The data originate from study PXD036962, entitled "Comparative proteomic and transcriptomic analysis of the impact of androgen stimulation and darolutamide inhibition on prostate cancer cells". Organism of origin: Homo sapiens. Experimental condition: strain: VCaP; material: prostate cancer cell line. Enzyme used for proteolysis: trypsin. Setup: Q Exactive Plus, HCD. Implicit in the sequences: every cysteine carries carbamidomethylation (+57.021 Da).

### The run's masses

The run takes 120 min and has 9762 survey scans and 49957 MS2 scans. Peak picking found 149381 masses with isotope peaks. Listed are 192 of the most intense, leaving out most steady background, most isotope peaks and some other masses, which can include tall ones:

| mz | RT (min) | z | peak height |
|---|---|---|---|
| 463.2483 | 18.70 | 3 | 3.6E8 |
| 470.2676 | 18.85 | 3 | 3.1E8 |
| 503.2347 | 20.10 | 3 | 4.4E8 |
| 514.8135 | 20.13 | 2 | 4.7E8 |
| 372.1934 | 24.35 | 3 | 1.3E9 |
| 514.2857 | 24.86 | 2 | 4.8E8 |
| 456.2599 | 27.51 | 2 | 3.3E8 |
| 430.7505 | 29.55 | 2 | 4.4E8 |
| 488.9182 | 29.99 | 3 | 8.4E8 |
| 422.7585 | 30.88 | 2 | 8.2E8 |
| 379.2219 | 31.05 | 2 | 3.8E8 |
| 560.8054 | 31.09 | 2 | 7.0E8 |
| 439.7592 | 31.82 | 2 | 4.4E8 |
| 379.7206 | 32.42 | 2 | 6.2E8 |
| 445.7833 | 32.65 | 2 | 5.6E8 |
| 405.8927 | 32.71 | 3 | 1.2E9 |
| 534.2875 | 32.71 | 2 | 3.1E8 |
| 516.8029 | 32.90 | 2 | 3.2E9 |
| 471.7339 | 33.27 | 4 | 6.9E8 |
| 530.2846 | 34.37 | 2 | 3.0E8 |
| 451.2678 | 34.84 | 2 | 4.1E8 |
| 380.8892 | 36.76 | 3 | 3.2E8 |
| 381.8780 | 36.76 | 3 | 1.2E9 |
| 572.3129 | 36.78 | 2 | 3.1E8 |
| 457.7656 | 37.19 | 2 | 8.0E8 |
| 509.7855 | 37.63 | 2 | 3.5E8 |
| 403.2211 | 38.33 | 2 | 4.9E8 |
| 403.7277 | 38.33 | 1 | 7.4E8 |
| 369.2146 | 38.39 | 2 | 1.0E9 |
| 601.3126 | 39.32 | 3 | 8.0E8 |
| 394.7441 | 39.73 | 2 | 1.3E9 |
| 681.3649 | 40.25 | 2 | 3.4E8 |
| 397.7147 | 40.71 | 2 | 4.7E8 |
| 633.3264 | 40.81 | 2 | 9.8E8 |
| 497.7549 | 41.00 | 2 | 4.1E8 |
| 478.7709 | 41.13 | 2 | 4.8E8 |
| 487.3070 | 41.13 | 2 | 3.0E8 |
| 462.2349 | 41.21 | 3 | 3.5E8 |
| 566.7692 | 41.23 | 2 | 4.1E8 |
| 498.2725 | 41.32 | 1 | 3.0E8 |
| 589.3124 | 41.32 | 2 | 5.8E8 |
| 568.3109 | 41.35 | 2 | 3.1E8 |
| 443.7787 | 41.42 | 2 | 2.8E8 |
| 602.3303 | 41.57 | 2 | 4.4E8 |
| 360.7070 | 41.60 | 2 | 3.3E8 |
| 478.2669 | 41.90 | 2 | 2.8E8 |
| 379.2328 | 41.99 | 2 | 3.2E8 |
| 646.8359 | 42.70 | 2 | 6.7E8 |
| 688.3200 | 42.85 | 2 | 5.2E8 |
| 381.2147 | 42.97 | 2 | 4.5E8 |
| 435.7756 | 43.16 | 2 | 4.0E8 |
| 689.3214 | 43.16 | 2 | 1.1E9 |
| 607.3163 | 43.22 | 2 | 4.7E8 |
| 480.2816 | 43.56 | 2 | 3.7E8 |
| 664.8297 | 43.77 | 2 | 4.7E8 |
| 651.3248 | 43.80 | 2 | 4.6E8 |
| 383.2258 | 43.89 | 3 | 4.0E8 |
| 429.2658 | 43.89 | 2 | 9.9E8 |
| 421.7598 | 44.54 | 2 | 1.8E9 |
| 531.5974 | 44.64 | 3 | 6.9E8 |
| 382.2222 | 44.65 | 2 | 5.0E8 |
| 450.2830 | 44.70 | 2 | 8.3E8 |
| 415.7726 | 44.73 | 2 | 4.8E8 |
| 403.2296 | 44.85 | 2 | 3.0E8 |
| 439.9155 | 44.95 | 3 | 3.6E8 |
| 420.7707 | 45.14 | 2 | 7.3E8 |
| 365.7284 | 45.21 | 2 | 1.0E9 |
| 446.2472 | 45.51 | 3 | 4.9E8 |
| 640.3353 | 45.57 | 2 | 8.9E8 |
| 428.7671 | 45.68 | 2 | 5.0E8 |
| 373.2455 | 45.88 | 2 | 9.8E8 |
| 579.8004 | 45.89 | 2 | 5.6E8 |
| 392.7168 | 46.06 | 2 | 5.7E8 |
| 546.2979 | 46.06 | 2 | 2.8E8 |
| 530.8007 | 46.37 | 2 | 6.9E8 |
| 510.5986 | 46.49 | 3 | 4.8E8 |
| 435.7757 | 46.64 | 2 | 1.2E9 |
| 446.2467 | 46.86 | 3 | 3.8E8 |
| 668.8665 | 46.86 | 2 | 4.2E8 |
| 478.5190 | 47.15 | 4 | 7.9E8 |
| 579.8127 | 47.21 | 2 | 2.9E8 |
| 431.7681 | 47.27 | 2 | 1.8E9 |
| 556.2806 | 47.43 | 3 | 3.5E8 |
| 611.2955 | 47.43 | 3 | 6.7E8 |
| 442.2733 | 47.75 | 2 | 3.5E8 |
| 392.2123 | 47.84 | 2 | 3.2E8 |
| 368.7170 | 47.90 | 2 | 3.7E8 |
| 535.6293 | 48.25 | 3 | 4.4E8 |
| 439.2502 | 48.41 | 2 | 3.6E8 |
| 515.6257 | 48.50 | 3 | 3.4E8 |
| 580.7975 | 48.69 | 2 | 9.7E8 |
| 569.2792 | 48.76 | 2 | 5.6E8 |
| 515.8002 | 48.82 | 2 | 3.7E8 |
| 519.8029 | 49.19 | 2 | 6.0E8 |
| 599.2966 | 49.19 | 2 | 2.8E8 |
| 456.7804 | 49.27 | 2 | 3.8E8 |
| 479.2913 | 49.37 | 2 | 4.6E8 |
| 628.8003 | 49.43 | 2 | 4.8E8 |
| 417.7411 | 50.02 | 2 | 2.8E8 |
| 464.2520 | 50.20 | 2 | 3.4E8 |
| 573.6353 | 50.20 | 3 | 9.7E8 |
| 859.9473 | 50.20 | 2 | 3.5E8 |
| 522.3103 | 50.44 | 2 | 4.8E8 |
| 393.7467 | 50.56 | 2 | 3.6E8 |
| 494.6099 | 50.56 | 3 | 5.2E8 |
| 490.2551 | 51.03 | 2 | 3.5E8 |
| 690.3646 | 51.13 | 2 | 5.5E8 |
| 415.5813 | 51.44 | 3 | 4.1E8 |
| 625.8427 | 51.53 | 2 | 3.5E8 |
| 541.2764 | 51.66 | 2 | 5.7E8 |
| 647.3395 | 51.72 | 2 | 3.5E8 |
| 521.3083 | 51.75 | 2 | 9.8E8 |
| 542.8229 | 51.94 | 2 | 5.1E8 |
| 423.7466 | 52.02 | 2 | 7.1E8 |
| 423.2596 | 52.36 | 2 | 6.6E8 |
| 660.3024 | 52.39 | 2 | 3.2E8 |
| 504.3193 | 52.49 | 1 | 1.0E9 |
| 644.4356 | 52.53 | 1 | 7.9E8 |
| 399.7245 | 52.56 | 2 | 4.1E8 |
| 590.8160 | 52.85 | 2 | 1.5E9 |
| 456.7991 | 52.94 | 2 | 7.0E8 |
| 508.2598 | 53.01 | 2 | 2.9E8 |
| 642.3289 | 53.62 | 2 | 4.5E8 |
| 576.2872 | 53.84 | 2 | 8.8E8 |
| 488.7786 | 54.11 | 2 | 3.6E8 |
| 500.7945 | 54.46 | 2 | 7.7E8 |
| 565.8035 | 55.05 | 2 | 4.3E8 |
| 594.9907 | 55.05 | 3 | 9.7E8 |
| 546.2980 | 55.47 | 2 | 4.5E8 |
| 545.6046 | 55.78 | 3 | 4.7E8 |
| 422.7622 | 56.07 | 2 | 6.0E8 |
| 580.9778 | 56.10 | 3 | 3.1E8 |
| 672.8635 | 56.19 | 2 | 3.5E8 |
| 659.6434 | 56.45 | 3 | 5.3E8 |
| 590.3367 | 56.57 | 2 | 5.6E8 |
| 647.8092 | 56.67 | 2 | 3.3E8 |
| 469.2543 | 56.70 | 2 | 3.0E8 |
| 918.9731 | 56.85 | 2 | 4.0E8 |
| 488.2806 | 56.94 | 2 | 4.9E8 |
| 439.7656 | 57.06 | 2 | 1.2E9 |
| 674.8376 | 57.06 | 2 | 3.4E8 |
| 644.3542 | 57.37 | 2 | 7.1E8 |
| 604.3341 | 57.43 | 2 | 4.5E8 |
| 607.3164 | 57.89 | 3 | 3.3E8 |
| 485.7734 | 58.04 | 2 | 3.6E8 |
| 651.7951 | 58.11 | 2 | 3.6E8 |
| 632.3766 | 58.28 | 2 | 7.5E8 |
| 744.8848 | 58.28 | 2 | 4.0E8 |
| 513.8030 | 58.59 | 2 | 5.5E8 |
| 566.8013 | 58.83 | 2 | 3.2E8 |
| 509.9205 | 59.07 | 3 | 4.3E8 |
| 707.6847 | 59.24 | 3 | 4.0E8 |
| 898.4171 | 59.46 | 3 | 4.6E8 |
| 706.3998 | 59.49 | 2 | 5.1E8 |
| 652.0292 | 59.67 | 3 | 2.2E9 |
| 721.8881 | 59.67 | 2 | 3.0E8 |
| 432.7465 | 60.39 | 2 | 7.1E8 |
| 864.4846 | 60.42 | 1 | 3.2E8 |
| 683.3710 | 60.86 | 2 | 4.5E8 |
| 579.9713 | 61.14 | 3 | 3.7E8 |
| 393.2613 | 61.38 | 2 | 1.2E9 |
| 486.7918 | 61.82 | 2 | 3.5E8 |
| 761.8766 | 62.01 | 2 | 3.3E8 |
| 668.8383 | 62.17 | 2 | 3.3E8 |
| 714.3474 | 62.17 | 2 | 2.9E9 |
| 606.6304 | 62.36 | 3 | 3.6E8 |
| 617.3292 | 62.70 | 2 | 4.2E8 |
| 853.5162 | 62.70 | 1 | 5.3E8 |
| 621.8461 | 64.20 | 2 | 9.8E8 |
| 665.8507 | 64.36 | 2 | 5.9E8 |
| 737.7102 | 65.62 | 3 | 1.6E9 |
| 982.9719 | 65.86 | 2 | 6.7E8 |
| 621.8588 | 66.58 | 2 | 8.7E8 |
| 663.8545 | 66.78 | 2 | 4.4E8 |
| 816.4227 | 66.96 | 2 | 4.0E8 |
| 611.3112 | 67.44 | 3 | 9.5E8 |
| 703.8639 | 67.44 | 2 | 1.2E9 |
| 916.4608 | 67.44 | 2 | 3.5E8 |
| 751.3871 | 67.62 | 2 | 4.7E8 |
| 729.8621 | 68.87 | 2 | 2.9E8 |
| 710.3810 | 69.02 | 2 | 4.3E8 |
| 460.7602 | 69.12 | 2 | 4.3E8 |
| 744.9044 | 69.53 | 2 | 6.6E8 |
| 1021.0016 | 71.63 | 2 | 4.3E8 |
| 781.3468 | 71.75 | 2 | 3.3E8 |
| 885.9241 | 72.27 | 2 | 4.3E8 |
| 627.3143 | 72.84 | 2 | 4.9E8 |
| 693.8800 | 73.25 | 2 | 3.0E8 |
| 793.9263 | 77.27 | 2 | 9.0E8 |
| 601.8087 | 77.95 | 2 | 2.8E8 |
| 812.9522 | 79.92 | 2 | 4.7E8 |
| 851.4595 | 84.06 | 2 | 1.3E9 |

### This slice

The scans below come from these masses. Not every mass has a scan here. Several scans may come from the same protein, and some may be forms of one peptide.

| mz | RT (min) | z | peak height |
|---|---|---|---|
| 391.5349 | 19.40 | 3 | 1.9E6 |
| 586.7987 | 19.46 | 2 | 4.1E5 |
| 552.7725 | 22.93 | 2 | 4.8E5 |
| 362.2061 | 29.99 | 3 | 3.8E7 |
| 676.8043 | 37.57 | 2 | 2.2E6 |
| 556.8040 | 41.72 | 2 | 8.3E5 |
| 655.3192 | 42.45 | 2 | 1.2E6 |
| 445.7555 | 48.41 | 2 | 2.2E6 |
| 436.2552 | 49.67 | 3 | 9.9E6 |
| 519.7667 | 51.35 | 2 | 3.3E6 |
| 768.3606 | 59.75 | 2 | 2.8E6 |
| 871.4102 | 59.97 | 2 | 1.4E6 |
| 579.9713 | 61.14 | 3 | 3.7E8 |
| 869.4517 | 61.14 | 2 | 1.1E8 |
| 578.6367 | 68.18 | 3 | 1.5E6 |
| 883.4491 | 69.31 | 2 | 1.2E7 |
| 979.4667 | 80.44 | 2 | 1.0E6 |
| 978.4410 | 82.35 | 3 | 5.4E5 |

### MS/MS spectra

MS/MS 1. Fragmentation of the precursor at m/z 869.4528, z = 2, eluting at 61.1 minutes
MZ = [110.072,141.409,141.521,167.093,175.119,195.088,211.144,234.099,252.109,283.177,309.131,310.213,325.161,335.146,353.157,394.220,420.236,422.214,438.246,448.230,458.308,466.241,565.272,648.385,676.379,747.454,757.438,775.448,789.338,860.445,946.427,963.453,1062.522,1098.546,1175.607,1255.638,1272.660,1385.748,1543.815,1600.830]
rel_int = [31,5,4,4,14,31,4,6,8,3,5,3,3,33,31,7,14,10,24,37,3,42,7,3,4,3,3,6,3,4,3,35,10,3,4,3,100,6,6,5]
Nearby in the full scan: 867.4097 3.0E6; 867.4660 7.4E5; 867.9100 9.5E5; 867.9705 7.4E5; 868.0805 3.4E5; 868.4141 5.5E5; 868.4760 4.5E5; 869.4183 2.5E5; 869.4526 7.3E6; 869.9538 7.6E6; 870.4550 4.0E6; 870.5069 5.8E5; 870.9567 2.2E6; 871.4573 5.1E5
Explained peaks:
175.119: y_1+ +R
565.272: y_4+ +FQD
963.453: y_8+
1062.522: y_9+ +V
1175.607: y_10+ +I
1272.660: y_11+ +P
1385.748: y_12+ +I
1543.815: y_14+ +GT
1600.830: y_15+ +G
195.088: b_2+ +HG
252.109: b_3+ +G
353.157: b_4+ +T
466.241: b_5+ +I
676.379: b_7+ +PI
775.448: b_8+ +V
946.427: y_8-NH3+
1255.638: y_11-NH3+
234.099: b_3-H2O+
335.146: b_4-H2O+
448.230: b_5-H2O+
757.438: b_8-H2O+
167.093: a_2+
325.161: a_4+
438.246: a_5+
648.385: a_7+
747.454: a_8+
860.445: prec-H2O++
211.144: int. IP
310.213: int. PIV
110.072: Imm-H
Interpretation: HGGTIPIVPTAEFQDR
ID confidence: high, 99%

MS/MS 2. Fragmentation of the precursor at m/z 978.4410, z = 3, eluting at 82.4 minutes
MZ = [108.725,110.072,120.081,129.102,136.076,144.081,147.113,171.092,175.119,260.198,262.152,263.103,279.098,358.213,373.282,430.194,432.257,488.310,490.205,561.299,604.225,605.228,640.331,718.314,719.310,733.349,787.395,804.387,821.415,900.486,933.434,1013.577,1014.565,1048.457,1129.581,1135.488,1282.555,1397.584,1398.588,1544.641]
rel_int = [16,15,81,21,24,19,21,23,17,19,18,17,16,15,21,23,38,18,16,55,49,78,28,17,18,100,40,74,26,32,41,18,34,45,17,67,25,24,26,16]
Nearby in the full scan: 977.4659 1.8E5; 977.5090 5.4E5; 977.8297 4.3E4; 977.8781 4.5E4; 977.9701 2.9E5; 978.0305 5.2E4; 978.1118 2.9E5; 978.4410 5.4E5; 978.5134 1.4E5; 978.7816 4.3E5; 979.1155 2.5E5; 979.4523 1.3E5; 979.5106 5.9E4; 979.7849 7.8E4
Explained peaks:
175.119: y_1+ +R
262.152: y_2+ +S
432.257: y_4+ +GL
561.299: y_5+ +E
733.349: y_7+ +GD
804.387: y_8+ +A
933.434: y_9+ +E
1048.457: y_10+ +D
1135.488: y_11+ +S
1282.555: y_12+ +F
1397.584: y_13+ +D
1544.641: y_14+ +F
430.194: b_4+
640.331: b_6+ +PL
787.395: b_7+ +F
900.486: b_8+ +L
358.213: y_3-NH3+
263.103: int. FD
120.081: Imm-F
1398.588: y_13+ iso1
Interpretation: KDDAPLFLN[+0.9840]DTSAFDFSDEAGDEGLSR
ID confidence: low, 55%
Lower-ranked matches: KDDAPLFLNDTSAFDFSDEAGDEGLSR with an M+1 precursor [very low, 30%]
The extra dalton could be deamidation or an isotope peak.

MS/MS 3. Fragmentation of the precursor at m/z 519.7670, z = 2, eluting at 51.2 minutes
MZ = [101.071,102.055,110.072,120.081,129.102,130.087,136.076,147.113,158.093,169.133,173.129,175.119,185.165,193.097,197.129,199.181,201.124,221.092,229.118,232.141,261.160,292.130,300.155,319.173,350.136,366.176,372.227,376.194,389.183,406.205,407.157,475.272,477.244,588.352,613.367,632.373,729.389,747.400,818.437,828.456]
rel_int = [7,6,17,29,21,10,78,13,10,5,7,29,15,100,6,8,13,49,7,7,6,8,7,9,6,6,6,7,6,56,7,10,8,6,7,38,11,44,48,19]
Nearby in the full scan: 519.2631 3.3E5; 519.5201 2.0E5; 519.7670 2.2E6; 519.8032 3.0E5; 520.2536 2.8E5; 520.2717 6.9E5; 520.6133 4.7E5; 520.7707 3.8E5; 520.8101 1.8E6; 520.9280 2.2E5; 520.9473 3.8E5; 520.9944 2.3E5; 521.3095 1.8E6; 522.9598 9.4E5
Explained peaks:
175.119: y_1+ +R
232.141: y_2+ +G
319.173: y_3+ +S
406.205: y_4+ +S
632.373: y_6+ +LI
747.400: y_7+ +D
818.437: y_8+ +A
221.092: b_2+ +GY
292.130: b_3+ +A
407.157: b_4+ +D
158.093: y_1-NH3+
729.389: y_7-H2O+
193.097: a_2+
173.129: int. IS-CO
201.124: int. IS
229.118: int. DL
300.155: int. ADL
350.136: int. YAD
136.076: Imm-Y
Interpretation: GYADLISSGR
ID confidence: high, 99%

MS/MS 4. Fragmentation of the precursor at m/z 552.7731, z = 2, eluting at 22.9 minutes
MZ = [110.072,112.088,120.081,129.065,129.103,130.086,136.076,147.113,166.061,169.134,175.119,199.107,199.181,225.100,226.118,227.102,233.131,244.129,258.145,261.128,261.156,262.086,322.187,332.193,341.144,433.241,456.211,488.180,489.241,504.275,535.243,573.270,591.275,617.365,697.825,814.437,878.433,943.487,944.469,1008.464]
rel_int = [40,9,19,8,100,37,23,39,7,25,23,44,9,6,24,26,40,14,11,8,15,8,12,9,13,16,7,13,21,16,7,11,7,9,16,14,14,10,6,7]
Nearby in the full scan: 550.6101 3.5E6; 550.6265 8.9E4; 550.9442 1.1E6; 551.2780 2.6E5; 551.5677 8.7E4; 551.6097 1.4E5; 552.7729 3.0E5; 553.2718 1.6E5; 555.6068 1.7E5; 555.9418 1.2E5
Explained peaks:
147.113: y_1+ +K
261.156: y_2+ +N
332.193: y_3+ +A
433.241: y_4+ +T
504.275: y_5+ +A
617.365: y_6+ +L
878.433: y_8+ +NM[+15.9949]
227.102: b_2+ +PE
341.144: b_3+ +N
488.180: b_4+ +M[+15.9949]
129.103: y_1-H2O+
130.086: y_1-NH3+
244.129: y_2-NH3+
814.437: y_8-CH4SO+
943.487: y_9-CH4SO+
199.107: a_2+
Interpretation: PENM[+15.9949]LATANK
ID confidence: high, 99%

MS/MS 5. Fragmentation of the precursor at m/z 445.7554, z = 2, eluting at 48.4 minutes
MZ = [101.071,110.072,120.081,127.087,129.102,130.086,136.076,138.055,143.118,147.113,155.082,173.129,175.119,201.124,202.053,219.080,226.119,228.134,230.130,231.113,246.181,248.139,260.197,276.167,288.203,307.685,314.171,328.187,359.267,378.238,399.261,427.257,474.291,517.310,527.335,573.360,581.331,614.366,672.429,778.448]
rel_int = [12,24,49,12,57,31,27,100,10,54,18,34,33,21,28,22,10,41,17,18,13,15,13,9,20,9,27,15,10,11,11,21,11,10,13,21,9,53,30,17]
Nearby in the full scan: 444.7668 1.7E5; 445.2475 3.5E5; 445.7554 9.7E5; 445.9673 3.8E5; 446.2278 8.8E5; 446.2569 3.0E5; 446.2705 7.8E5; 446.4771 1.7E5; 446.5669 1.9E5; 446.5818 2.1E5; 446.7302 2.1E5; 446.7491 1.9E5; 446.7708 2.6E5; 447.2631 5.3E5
Explained peaks:
147.113: y_1+ +K
246.181: y_2+ +V
359.267: y_3+ +L
474.291: y_4+ +D
573.360: y_5+ +V
672.429: y_6+ +V
219.080: b_2+ +AM[+15.9949]
129.102: y_1-H2O+
130.086: y_1-NH3+
155.082: b_2-CH4SO+
581.331: b_6-CH4SO+
314.171: int. VVD
328.187: int. VDL
427.257: int. VVDL
Interpretation: AM[+15.9949]VVDLVK
ID confidence: high, 99%

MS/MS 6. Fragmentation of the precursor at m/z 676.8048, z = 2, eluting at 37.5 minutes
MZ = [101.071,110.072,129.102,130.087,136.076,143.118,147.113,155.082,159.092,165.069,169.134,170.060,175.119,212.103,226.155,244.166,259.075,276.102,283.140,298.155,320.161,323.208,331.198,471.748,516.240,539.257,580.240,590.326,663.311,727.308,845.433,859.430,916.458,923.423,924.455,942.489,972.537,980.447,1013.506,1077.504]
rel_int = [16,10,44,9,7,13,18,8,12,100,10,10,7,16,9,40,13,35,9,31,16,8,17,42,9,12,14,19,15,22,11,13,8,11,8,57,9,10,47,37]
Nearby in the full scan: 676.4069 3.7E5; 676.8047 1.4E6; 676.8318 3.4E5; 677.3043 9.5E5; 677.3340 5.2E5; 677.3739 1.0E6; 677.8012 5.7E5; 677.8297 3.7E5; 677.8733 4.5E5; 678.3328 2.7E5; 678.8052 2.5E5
Explained peaks:
147.113: y_1+ +K
580.240: y_5+
727.308: y_6+ +F
923.423: y_8+ +PV
980.447: y_9+ +G
1077.504: y_10+ +P
539.257: y_10++
276.102: b_2+ +M[+15.9949]Q
129.102: y_1-H2O+
130.087: y_1-NH3+
516.240: y_5-CH4SO+
663.311: y_6-CH4SO+
859.430: y_8-CH4SO+
916.458: y_9-CH4SO+
1013.506: y_10-CH4SO+
212.103: b_2-CH4SO+
259.075: b_2-NH3+
283.140: int. QPG
101.071: Imm-Q
Interpretation: M[+15.9949]QPGPVFGNM[+15.9949]DK
ID confidence: high, 99%

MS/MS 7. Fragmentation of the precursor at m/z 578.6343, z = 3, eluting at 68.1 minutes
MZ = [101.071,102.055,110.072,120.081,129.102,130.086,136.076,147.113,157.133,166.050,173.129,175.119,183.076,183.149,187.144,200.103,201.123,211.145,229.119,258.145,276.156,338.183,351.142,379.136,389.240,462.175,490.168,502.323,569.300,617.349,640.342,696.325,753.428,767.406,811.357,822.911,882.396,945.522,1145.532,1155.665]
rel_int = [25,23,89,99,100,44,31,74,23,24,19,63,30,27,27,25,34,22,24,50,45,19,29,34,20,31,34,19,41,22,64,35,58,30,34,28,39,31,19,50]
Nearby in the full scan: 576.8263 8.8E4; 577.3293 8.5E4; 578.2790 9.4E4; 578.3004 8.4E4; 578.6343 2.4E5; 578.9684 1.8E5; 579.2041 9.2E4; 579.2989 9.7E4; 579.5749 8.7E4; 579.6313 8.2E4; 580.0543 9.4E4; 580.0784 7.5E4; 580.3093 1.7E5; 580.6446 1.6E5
Explained peaks:
175.119: y_1+ +R
338.183: y_2+ +Y
696.325: y_6+
811.357: y_7+ +D
882.396: y_8+ +A
569.300: b_5+
640.342: b_6+ +A
753.428: b_7+ +I
276.156: b_5-H2O++
102.055: Imm-E
136.076: Imm-Y
Interpretation: RSPLDAIVADGTAEYR
ID confidence: high, 99%

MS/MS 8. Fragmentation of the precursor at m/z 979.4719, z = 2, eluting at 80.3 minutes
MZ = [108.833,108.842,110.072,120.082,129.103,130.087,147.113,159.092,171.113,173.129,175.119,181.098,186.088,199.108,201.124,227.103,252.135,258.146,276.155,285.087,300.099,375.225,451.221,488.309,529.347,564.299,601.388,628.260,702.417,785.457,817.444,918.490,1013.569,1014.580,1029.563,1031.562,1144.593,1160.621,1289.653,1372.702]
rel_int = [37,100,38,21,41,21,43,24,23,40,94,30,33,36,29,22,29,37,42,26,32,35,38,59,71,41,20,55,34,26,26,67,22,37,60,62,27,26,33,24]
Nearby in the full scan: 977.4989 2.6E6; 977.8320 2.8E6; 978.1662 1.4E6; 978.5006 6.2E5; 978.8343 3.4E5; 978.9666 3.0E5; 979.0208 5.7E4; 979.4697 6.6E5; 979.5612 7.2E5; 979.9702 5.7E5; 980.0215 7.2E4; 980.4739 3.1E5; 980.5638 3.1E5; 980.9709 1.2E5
Explained peaks:
175.119: y_1+ +R
702.417: y_6+
817.444: y_7+ +D
918.490: y_8+ +T
1160.621: y_10+ +EL
1289.653: y_11+ +E
186.088: b_2+ +GQ
1013.569: y_9-H2O+
1372.702: y_12-CH4SO+
120.082: Imm-F
1014.580: y_9-H2O+ iso1
Interpretation: GQSTFM[+15.9949]EELTDTAEIIR with an M+1 precursor
ID confidence: high, 99%

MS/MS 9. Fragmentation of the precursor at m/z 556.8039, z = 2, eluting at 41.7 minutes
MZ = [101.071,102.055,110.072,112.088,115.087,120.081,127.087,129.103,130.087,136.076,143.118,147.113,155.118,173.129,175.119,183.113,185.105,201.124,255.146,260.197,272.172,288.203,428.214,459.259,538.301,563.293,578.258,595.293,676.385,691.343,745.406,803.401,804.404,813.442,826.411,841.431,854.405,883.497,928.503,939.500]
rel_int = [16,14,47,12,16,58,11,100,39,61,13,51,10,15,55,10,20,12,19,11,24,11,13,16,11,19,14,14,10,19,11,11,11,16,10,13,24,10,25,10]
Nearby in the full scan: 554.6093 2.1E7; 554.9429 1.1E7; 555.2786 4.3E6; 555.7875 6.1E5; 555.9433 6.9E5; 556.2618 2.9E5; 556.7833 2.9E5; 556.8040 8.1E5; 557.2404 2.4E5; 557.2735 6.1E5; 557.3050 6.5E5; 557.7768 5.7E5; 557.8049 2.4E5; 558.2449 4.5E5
Explained peaks:
175.119: y_1+ +R
272.172: y_2+ +P
928.503: y_8+
185.105: b_1+ +[+27.9949]-R
595.293: b_5+
841.431: b_7+ +FV
255.146: y_2-NH3+
813.442: a_7+
101.071: Imm-Q
112.088: Imm-R-NH3
120.081: Imm-F
Interpretation: [+27.9949]-RPANQFVPR
ID confidence: medium, 75%

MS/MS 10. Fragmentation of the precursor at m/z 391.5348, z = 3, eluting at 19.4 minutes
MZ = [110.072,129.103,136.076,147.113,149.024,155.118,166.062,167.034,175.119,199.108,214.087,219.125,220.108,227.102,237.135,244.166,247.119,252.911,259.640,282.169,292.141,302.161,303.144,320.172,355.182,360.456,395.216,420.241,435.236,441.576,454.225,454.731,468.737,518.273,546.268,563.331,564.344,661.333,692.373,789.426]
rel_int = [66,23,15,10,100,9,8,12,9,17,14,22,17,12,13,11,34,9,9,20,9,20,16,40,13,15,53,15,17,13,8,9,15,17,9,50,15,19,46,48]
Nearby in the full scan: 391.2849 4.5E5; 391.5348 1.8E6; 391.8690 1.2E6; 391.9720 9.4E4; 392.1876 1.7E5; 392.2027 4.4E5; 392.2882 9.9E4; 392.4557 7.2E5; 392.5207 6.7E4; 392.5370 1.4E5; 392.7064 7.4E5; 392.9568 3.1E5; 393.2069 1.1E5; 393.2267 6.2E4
Explained peaks:
147.113: y_1+ +K
244.166: y_2+ +P
563.331: y_4+ +YR
282.169: y_4++
692.373: y_5+ +E
789.426: y_6+ +P
395.216: y_6++
129.103: y_1-H2O+
320.172: b_3-CH4SO+
546.268: b_5-CH4SO+
110.072: Imm-H
136.076: Imm-Y
Interpretation: M[+15.9949]VHPEYRPK
ID confidence: high, 99%

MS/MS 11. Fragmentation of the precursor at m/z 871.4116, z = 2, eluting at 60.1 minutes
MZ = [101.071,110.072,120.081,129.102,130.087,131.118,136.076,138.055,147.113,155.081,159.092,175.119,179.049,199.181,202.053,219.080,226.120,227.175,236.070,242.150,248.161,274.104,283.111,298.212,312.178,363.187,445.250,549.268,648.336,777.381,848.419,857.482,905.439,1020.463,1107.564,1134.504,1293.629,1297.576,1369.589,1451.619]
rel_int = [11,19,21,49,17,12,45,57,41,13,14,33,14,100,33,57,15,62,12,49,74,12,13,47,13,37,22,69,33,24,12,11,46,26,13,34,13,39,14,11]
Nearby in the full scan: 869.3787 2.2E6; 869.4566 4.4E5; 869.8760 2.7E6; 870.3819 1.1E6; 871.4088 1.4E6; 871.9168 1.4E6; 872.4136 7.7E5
Explained peaks:
147.113: y_1+ +K
248.161: y_2+ +T
363.187: y_3+ +D
549.268: y_4+ +W
648.336: y_5+ +V
777.381: y_6+ +E
848.419: y_7+ +A
905.439: y_8+ +G
1020.463: y_9+ +D
1134.504: y_10+ +N
1297.576: y_11+ +Y
227.175: b_2+ +LI
298.212: b_3+ +A
445.250: b_4+ +M[+15.9949]
129.102: y_1-H2O+
130.087: y_1-NH3+
199.181: a_2+
219.080: int. AM[+15.9949]
136.076: Imm-Y
159.092: Imm-W
Interpretation: LIAM[+15.9949]YNDGAEVWDTK
ID confidence: high, 99%

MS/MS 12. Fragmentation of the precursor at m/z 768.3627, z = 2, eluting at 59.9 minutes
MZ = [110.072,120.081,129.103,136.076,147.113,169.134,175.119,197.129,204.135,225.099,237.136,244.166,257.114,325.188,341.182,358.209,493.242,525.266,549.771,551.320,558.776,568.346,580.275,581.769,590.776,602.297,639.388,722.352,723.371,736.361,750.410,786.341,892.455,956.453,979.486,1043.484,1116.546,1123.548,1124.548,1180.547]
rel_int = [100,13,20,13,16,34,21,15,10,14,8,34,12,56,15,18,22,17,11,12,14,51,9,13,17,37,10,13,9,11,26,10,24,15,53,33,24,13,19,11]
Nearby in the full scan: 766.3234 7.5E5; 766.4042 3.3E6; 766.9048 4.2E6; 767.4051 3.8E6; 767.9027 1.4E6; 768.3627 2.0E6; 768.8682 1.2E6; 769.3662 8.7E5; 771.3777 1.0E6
Explained peaks:
175.119: y_1+ +R
786.341: y_6+
956.453: y_8+ +GL
1043.484: y_9+ +S
1180.547: y_10+ +H
590.776: y_10++
257.114: b_2+ +[+27.9949]-DI
493.242: b_4+ +VH
580.275: b_5+ +S
722.352: y_6-CH4SO+
892.455: y_8-CH4SO+
979.486: y_9-CH4SO+
1116.546: y_10-CH4SO+
558.776: y_10-CH4SO++
581.769: y_10-H2O++
736.361: prec-CH4SO++
110.072: Imm-H
136.076: Imm-Y
Interpretation: [+27.9949]-DIVHSGLAYTM[+15.9949]ER
ID confidence: medium, 65%

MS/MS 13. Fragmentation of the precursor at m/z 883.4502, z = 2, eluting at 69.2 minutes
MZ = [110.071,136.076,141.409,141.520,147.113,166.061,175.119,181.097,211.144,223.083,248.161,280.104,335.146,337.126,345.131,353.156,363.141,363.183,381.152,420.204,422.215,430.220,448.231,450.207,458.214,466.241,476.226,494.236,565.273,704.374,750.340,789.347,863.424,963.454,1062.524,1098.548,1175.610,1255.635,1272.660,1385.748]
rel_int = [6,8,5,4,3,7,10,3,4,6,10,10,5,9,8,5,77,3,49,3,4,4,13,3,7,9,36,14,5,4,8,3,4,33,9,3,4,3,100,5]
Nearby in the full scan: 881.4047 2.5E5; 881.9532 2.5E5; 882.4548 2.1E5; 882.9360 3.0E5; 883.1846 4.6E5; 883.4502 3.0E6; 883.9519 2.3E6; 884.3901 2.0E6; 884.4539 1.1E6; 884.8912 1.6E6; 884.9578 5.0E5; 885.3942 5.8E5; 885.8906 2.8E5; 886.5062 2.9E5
Against scan 1, the neutral mass is about 27.99 Da heavier. The peaks in common include that scan's y_1+, y_4+, y_8+, y_9+, y_10+, y_11+ and y_12+. Shifted by that mass: that scan's b_2+ to 223.083, b_3+ to 280.104, b_4+ to 381.152, b_5+ to 494.236, b_7+ to 704.374.
Explained peaks:
175.119: y_1+ +R
565.273: y_4+ +FQD
963.454: y_8+
1062.524: y_9+ +V
1175.610: y_10+ +I
1272.660: y_11+ +P
1385.748: y_12+ +I
166.061: b_1+ +[+27.9949]-H
223.083: b_2+ +G
280.104: b_3+ +G
381.152: b_4+ +T
494.236: b_5+ +I
704.374: b_7+ +PI
1255.635: y_11-NH3+
363.141: b_4-H2O+
476.226: b_5-H2O+
353.156: a_4+
466.241: a_5+
211.144: int. IP
110.071: Imm-H
Interpretation: [+27.9949]-HGGTIPIVPTAEFQDR
ID confidence: fairly high, 90%

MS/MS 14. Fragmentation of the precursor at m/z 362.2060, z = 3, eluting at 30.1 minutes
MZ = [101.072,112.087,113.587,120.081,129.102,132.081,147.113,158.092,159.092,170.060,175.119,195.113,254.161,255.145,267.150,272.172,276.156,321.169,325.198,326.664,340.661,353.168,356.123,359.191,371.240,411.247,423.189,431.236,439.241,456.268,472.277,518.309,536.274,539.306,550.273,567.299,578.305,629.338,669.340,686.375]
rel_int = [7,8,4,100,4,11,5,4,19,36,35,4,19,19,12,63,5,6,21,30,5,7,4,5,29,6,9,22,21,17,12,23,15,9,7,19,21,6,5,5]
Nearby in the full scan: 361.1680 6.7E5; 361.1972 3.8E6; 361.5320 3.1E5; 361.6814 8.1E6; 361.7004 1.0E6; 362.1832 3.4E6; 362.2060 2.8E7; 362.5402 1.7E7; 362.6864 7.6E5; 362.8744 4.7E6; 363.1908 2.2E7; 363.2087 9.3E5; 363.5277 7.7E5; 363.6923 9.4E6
Explained peaks:
175.119: y_1+ +R
272.172: y_2+ +P
371.240: y_3+ +V
518.309: y_4+ +F
254.161: b_2+ +RP
325.198: b_3+ +A
439.241: b_4+ +N
567.299: b_5+ +Q
158.092: y_1-NH3+
255.145: y_2-NH3+
629.338: y_5-NH3+
550.273: b_5-NH3+
411.247: a_4+
539.306: a_5+
101.072: Imm-Q
112.087: Imm-R-NH3
120.081: Imm-F
Interpretation: RPANQFVPR
ID confidence: high, 99%

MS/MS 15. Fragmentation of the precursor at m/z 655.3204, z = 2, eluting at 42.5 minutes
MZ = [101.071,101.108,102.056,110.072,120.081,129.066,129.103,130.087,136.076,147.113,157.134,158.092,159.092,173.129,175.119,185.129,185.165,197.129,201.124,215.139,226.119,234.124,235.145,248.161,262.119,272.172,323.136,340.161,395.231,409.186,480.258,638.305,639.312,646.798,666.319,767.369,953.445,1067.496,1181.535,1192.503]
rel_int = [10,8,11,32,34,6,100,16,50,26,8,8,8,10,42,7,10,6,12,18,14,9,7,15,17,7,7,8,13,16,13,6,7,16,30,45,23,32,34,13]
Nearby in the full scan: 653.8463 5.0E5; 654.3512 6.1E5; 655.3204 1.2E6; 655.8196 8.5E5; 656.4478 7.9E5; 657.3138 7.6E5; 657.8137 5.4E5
Explained peaks:
175.119: y_1+ +R
480.258: y_4+ +FSA
666.319: y_6+ +GE
767.369: y_7+ +T
953.445: y_8+ +W
1067.496: y_9+ +N
1181.535: y_10+ +N
158.092: y_1-NH3+
226.119: b_2-NH3+
340.161: b_3-NH3+
101.108: a_1+
646.798: prec-NH3++
102.056: Imm-E
120.081: Imm-F
159.092: Imm-W
Interpretation: KNNWTGEFSAR
ID confidence: high, 99%

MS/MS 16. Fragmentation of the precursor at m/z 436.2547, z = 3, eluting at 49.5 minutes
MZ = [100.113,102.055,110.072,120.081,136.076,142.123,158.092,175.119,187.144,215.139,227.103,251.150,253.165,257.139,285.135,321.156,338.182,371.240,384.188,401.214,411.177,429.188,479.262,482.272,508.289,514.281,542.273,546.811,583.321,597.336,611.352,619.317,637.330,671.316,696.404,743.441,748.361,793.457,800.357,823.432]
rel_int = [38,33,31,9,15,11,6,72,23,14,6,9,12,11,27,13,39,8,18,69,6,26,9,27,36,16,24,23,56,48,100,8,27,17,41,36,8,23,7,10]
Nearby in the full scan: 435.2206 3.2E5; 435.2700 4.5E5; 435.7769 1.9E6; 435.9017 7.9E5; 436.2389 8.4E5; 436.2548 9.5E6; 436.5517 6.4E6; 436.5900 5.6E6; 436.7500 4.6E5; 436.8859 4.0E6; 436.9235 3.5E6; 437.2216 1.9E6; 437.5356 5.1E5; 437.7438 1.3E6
Explained peaks:
175.119: y_1+ +R
401.214: y_3+ +PE
611.352: y_5+ +PL
823.432: y_7+ +PD
546.811: y_9++ +LR
597.336: y_10++ +T
215.139: b_2+ +IT
696.404: b_6+
793.457: b_7+ +P
158.092: y_1-NH3+
384.188: y_3-NH3+
187.144: a_2+
227.103: int. PE
371.240: int. TLR
482.272: int. LRPD
102.055: Imm-E
Interpretation: ITLRPDPLPER
ID confidence: high, 99%

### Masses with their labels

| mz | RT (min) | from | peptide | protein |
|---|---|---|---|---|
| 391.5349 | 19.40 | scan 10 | M[+15.9949]VHPEYRPK | CSNK2B |
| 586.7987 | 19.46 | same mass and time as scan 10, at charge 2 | M[+15.9949]VHPEYRPK | CSNK2B |
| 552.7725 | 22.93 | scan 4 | PENM[+15.9949]LATANK | PPP4R3A |
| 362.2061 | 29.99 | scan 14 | RPANQFVPR | CSNK2B |
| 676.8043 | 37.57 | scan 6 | M[+15.9949]QPGPVFGNM[+15.9949]DK | LMAN2L |
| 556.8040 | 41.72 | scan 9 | [+27.9949]-RPANQFVPR (uncertain) | CSNK2B, if the peptide is right |
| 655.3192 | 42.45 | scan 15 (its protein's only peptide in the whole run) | KNNWTGEFSAR | BABAM2 (rests on one peptide) |
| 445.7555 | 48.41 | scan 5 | AM[+15.9949]VVDLVK | ATP8B1 |
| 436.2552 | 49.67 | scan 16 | ITLRPDPLPER | YLPM1 |
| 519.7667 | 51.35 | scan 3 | GYADLISSGR | ATP8B1 |
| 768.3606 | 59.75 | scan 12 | [+27.9949]-DIVHSGLAYTM[+15.9949]ER (uncertain) | GLUD1, if the peptide is right |
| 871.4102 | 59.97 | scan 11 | LIAM[+15.9949]YNDGAEVWDTK | WDR11 |
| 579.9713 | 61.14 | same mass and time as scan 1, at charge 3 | HGGTIPIVPTAEFQDR | GLUD1 |
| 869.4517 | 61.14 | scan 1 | HGGTIPIVPTAEFQDR | GLUD1 |
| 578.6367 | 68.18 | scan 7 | RSPLDAIVADGTAEYR | ATP8B1 |
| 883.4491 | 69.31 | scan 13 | [+27.9949]-HGGTIPIVPTAEFQDR | GLUD1 |
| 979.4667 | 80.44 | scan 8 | GQSTFM[+15.9949]EELTDTAEIIR with an M+1 precursor | MSH3 |
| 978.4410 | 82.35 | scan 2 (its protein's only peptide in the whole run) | KDDAPLFLN[+0.9840]DTSAFDFSDEAGDEGLSR (uncertain) | SLC30A4 (rests on one peptide) |

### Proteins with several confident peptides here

- Scans 3, 5 and 7: 3 peptides of Phospholipid-transporting ATPase IC (ATP8B1, O43520). These scans cover residues 874-881, 1216-1225 and 1231-1246 of its 1251 residues.
- Scans 10 and 14: 2 peptides of Casein kinase II subunit beta (CSNK2B, P67870). These scans cover residues 169-186 of its 215 residues. Scan 9 may belong here too.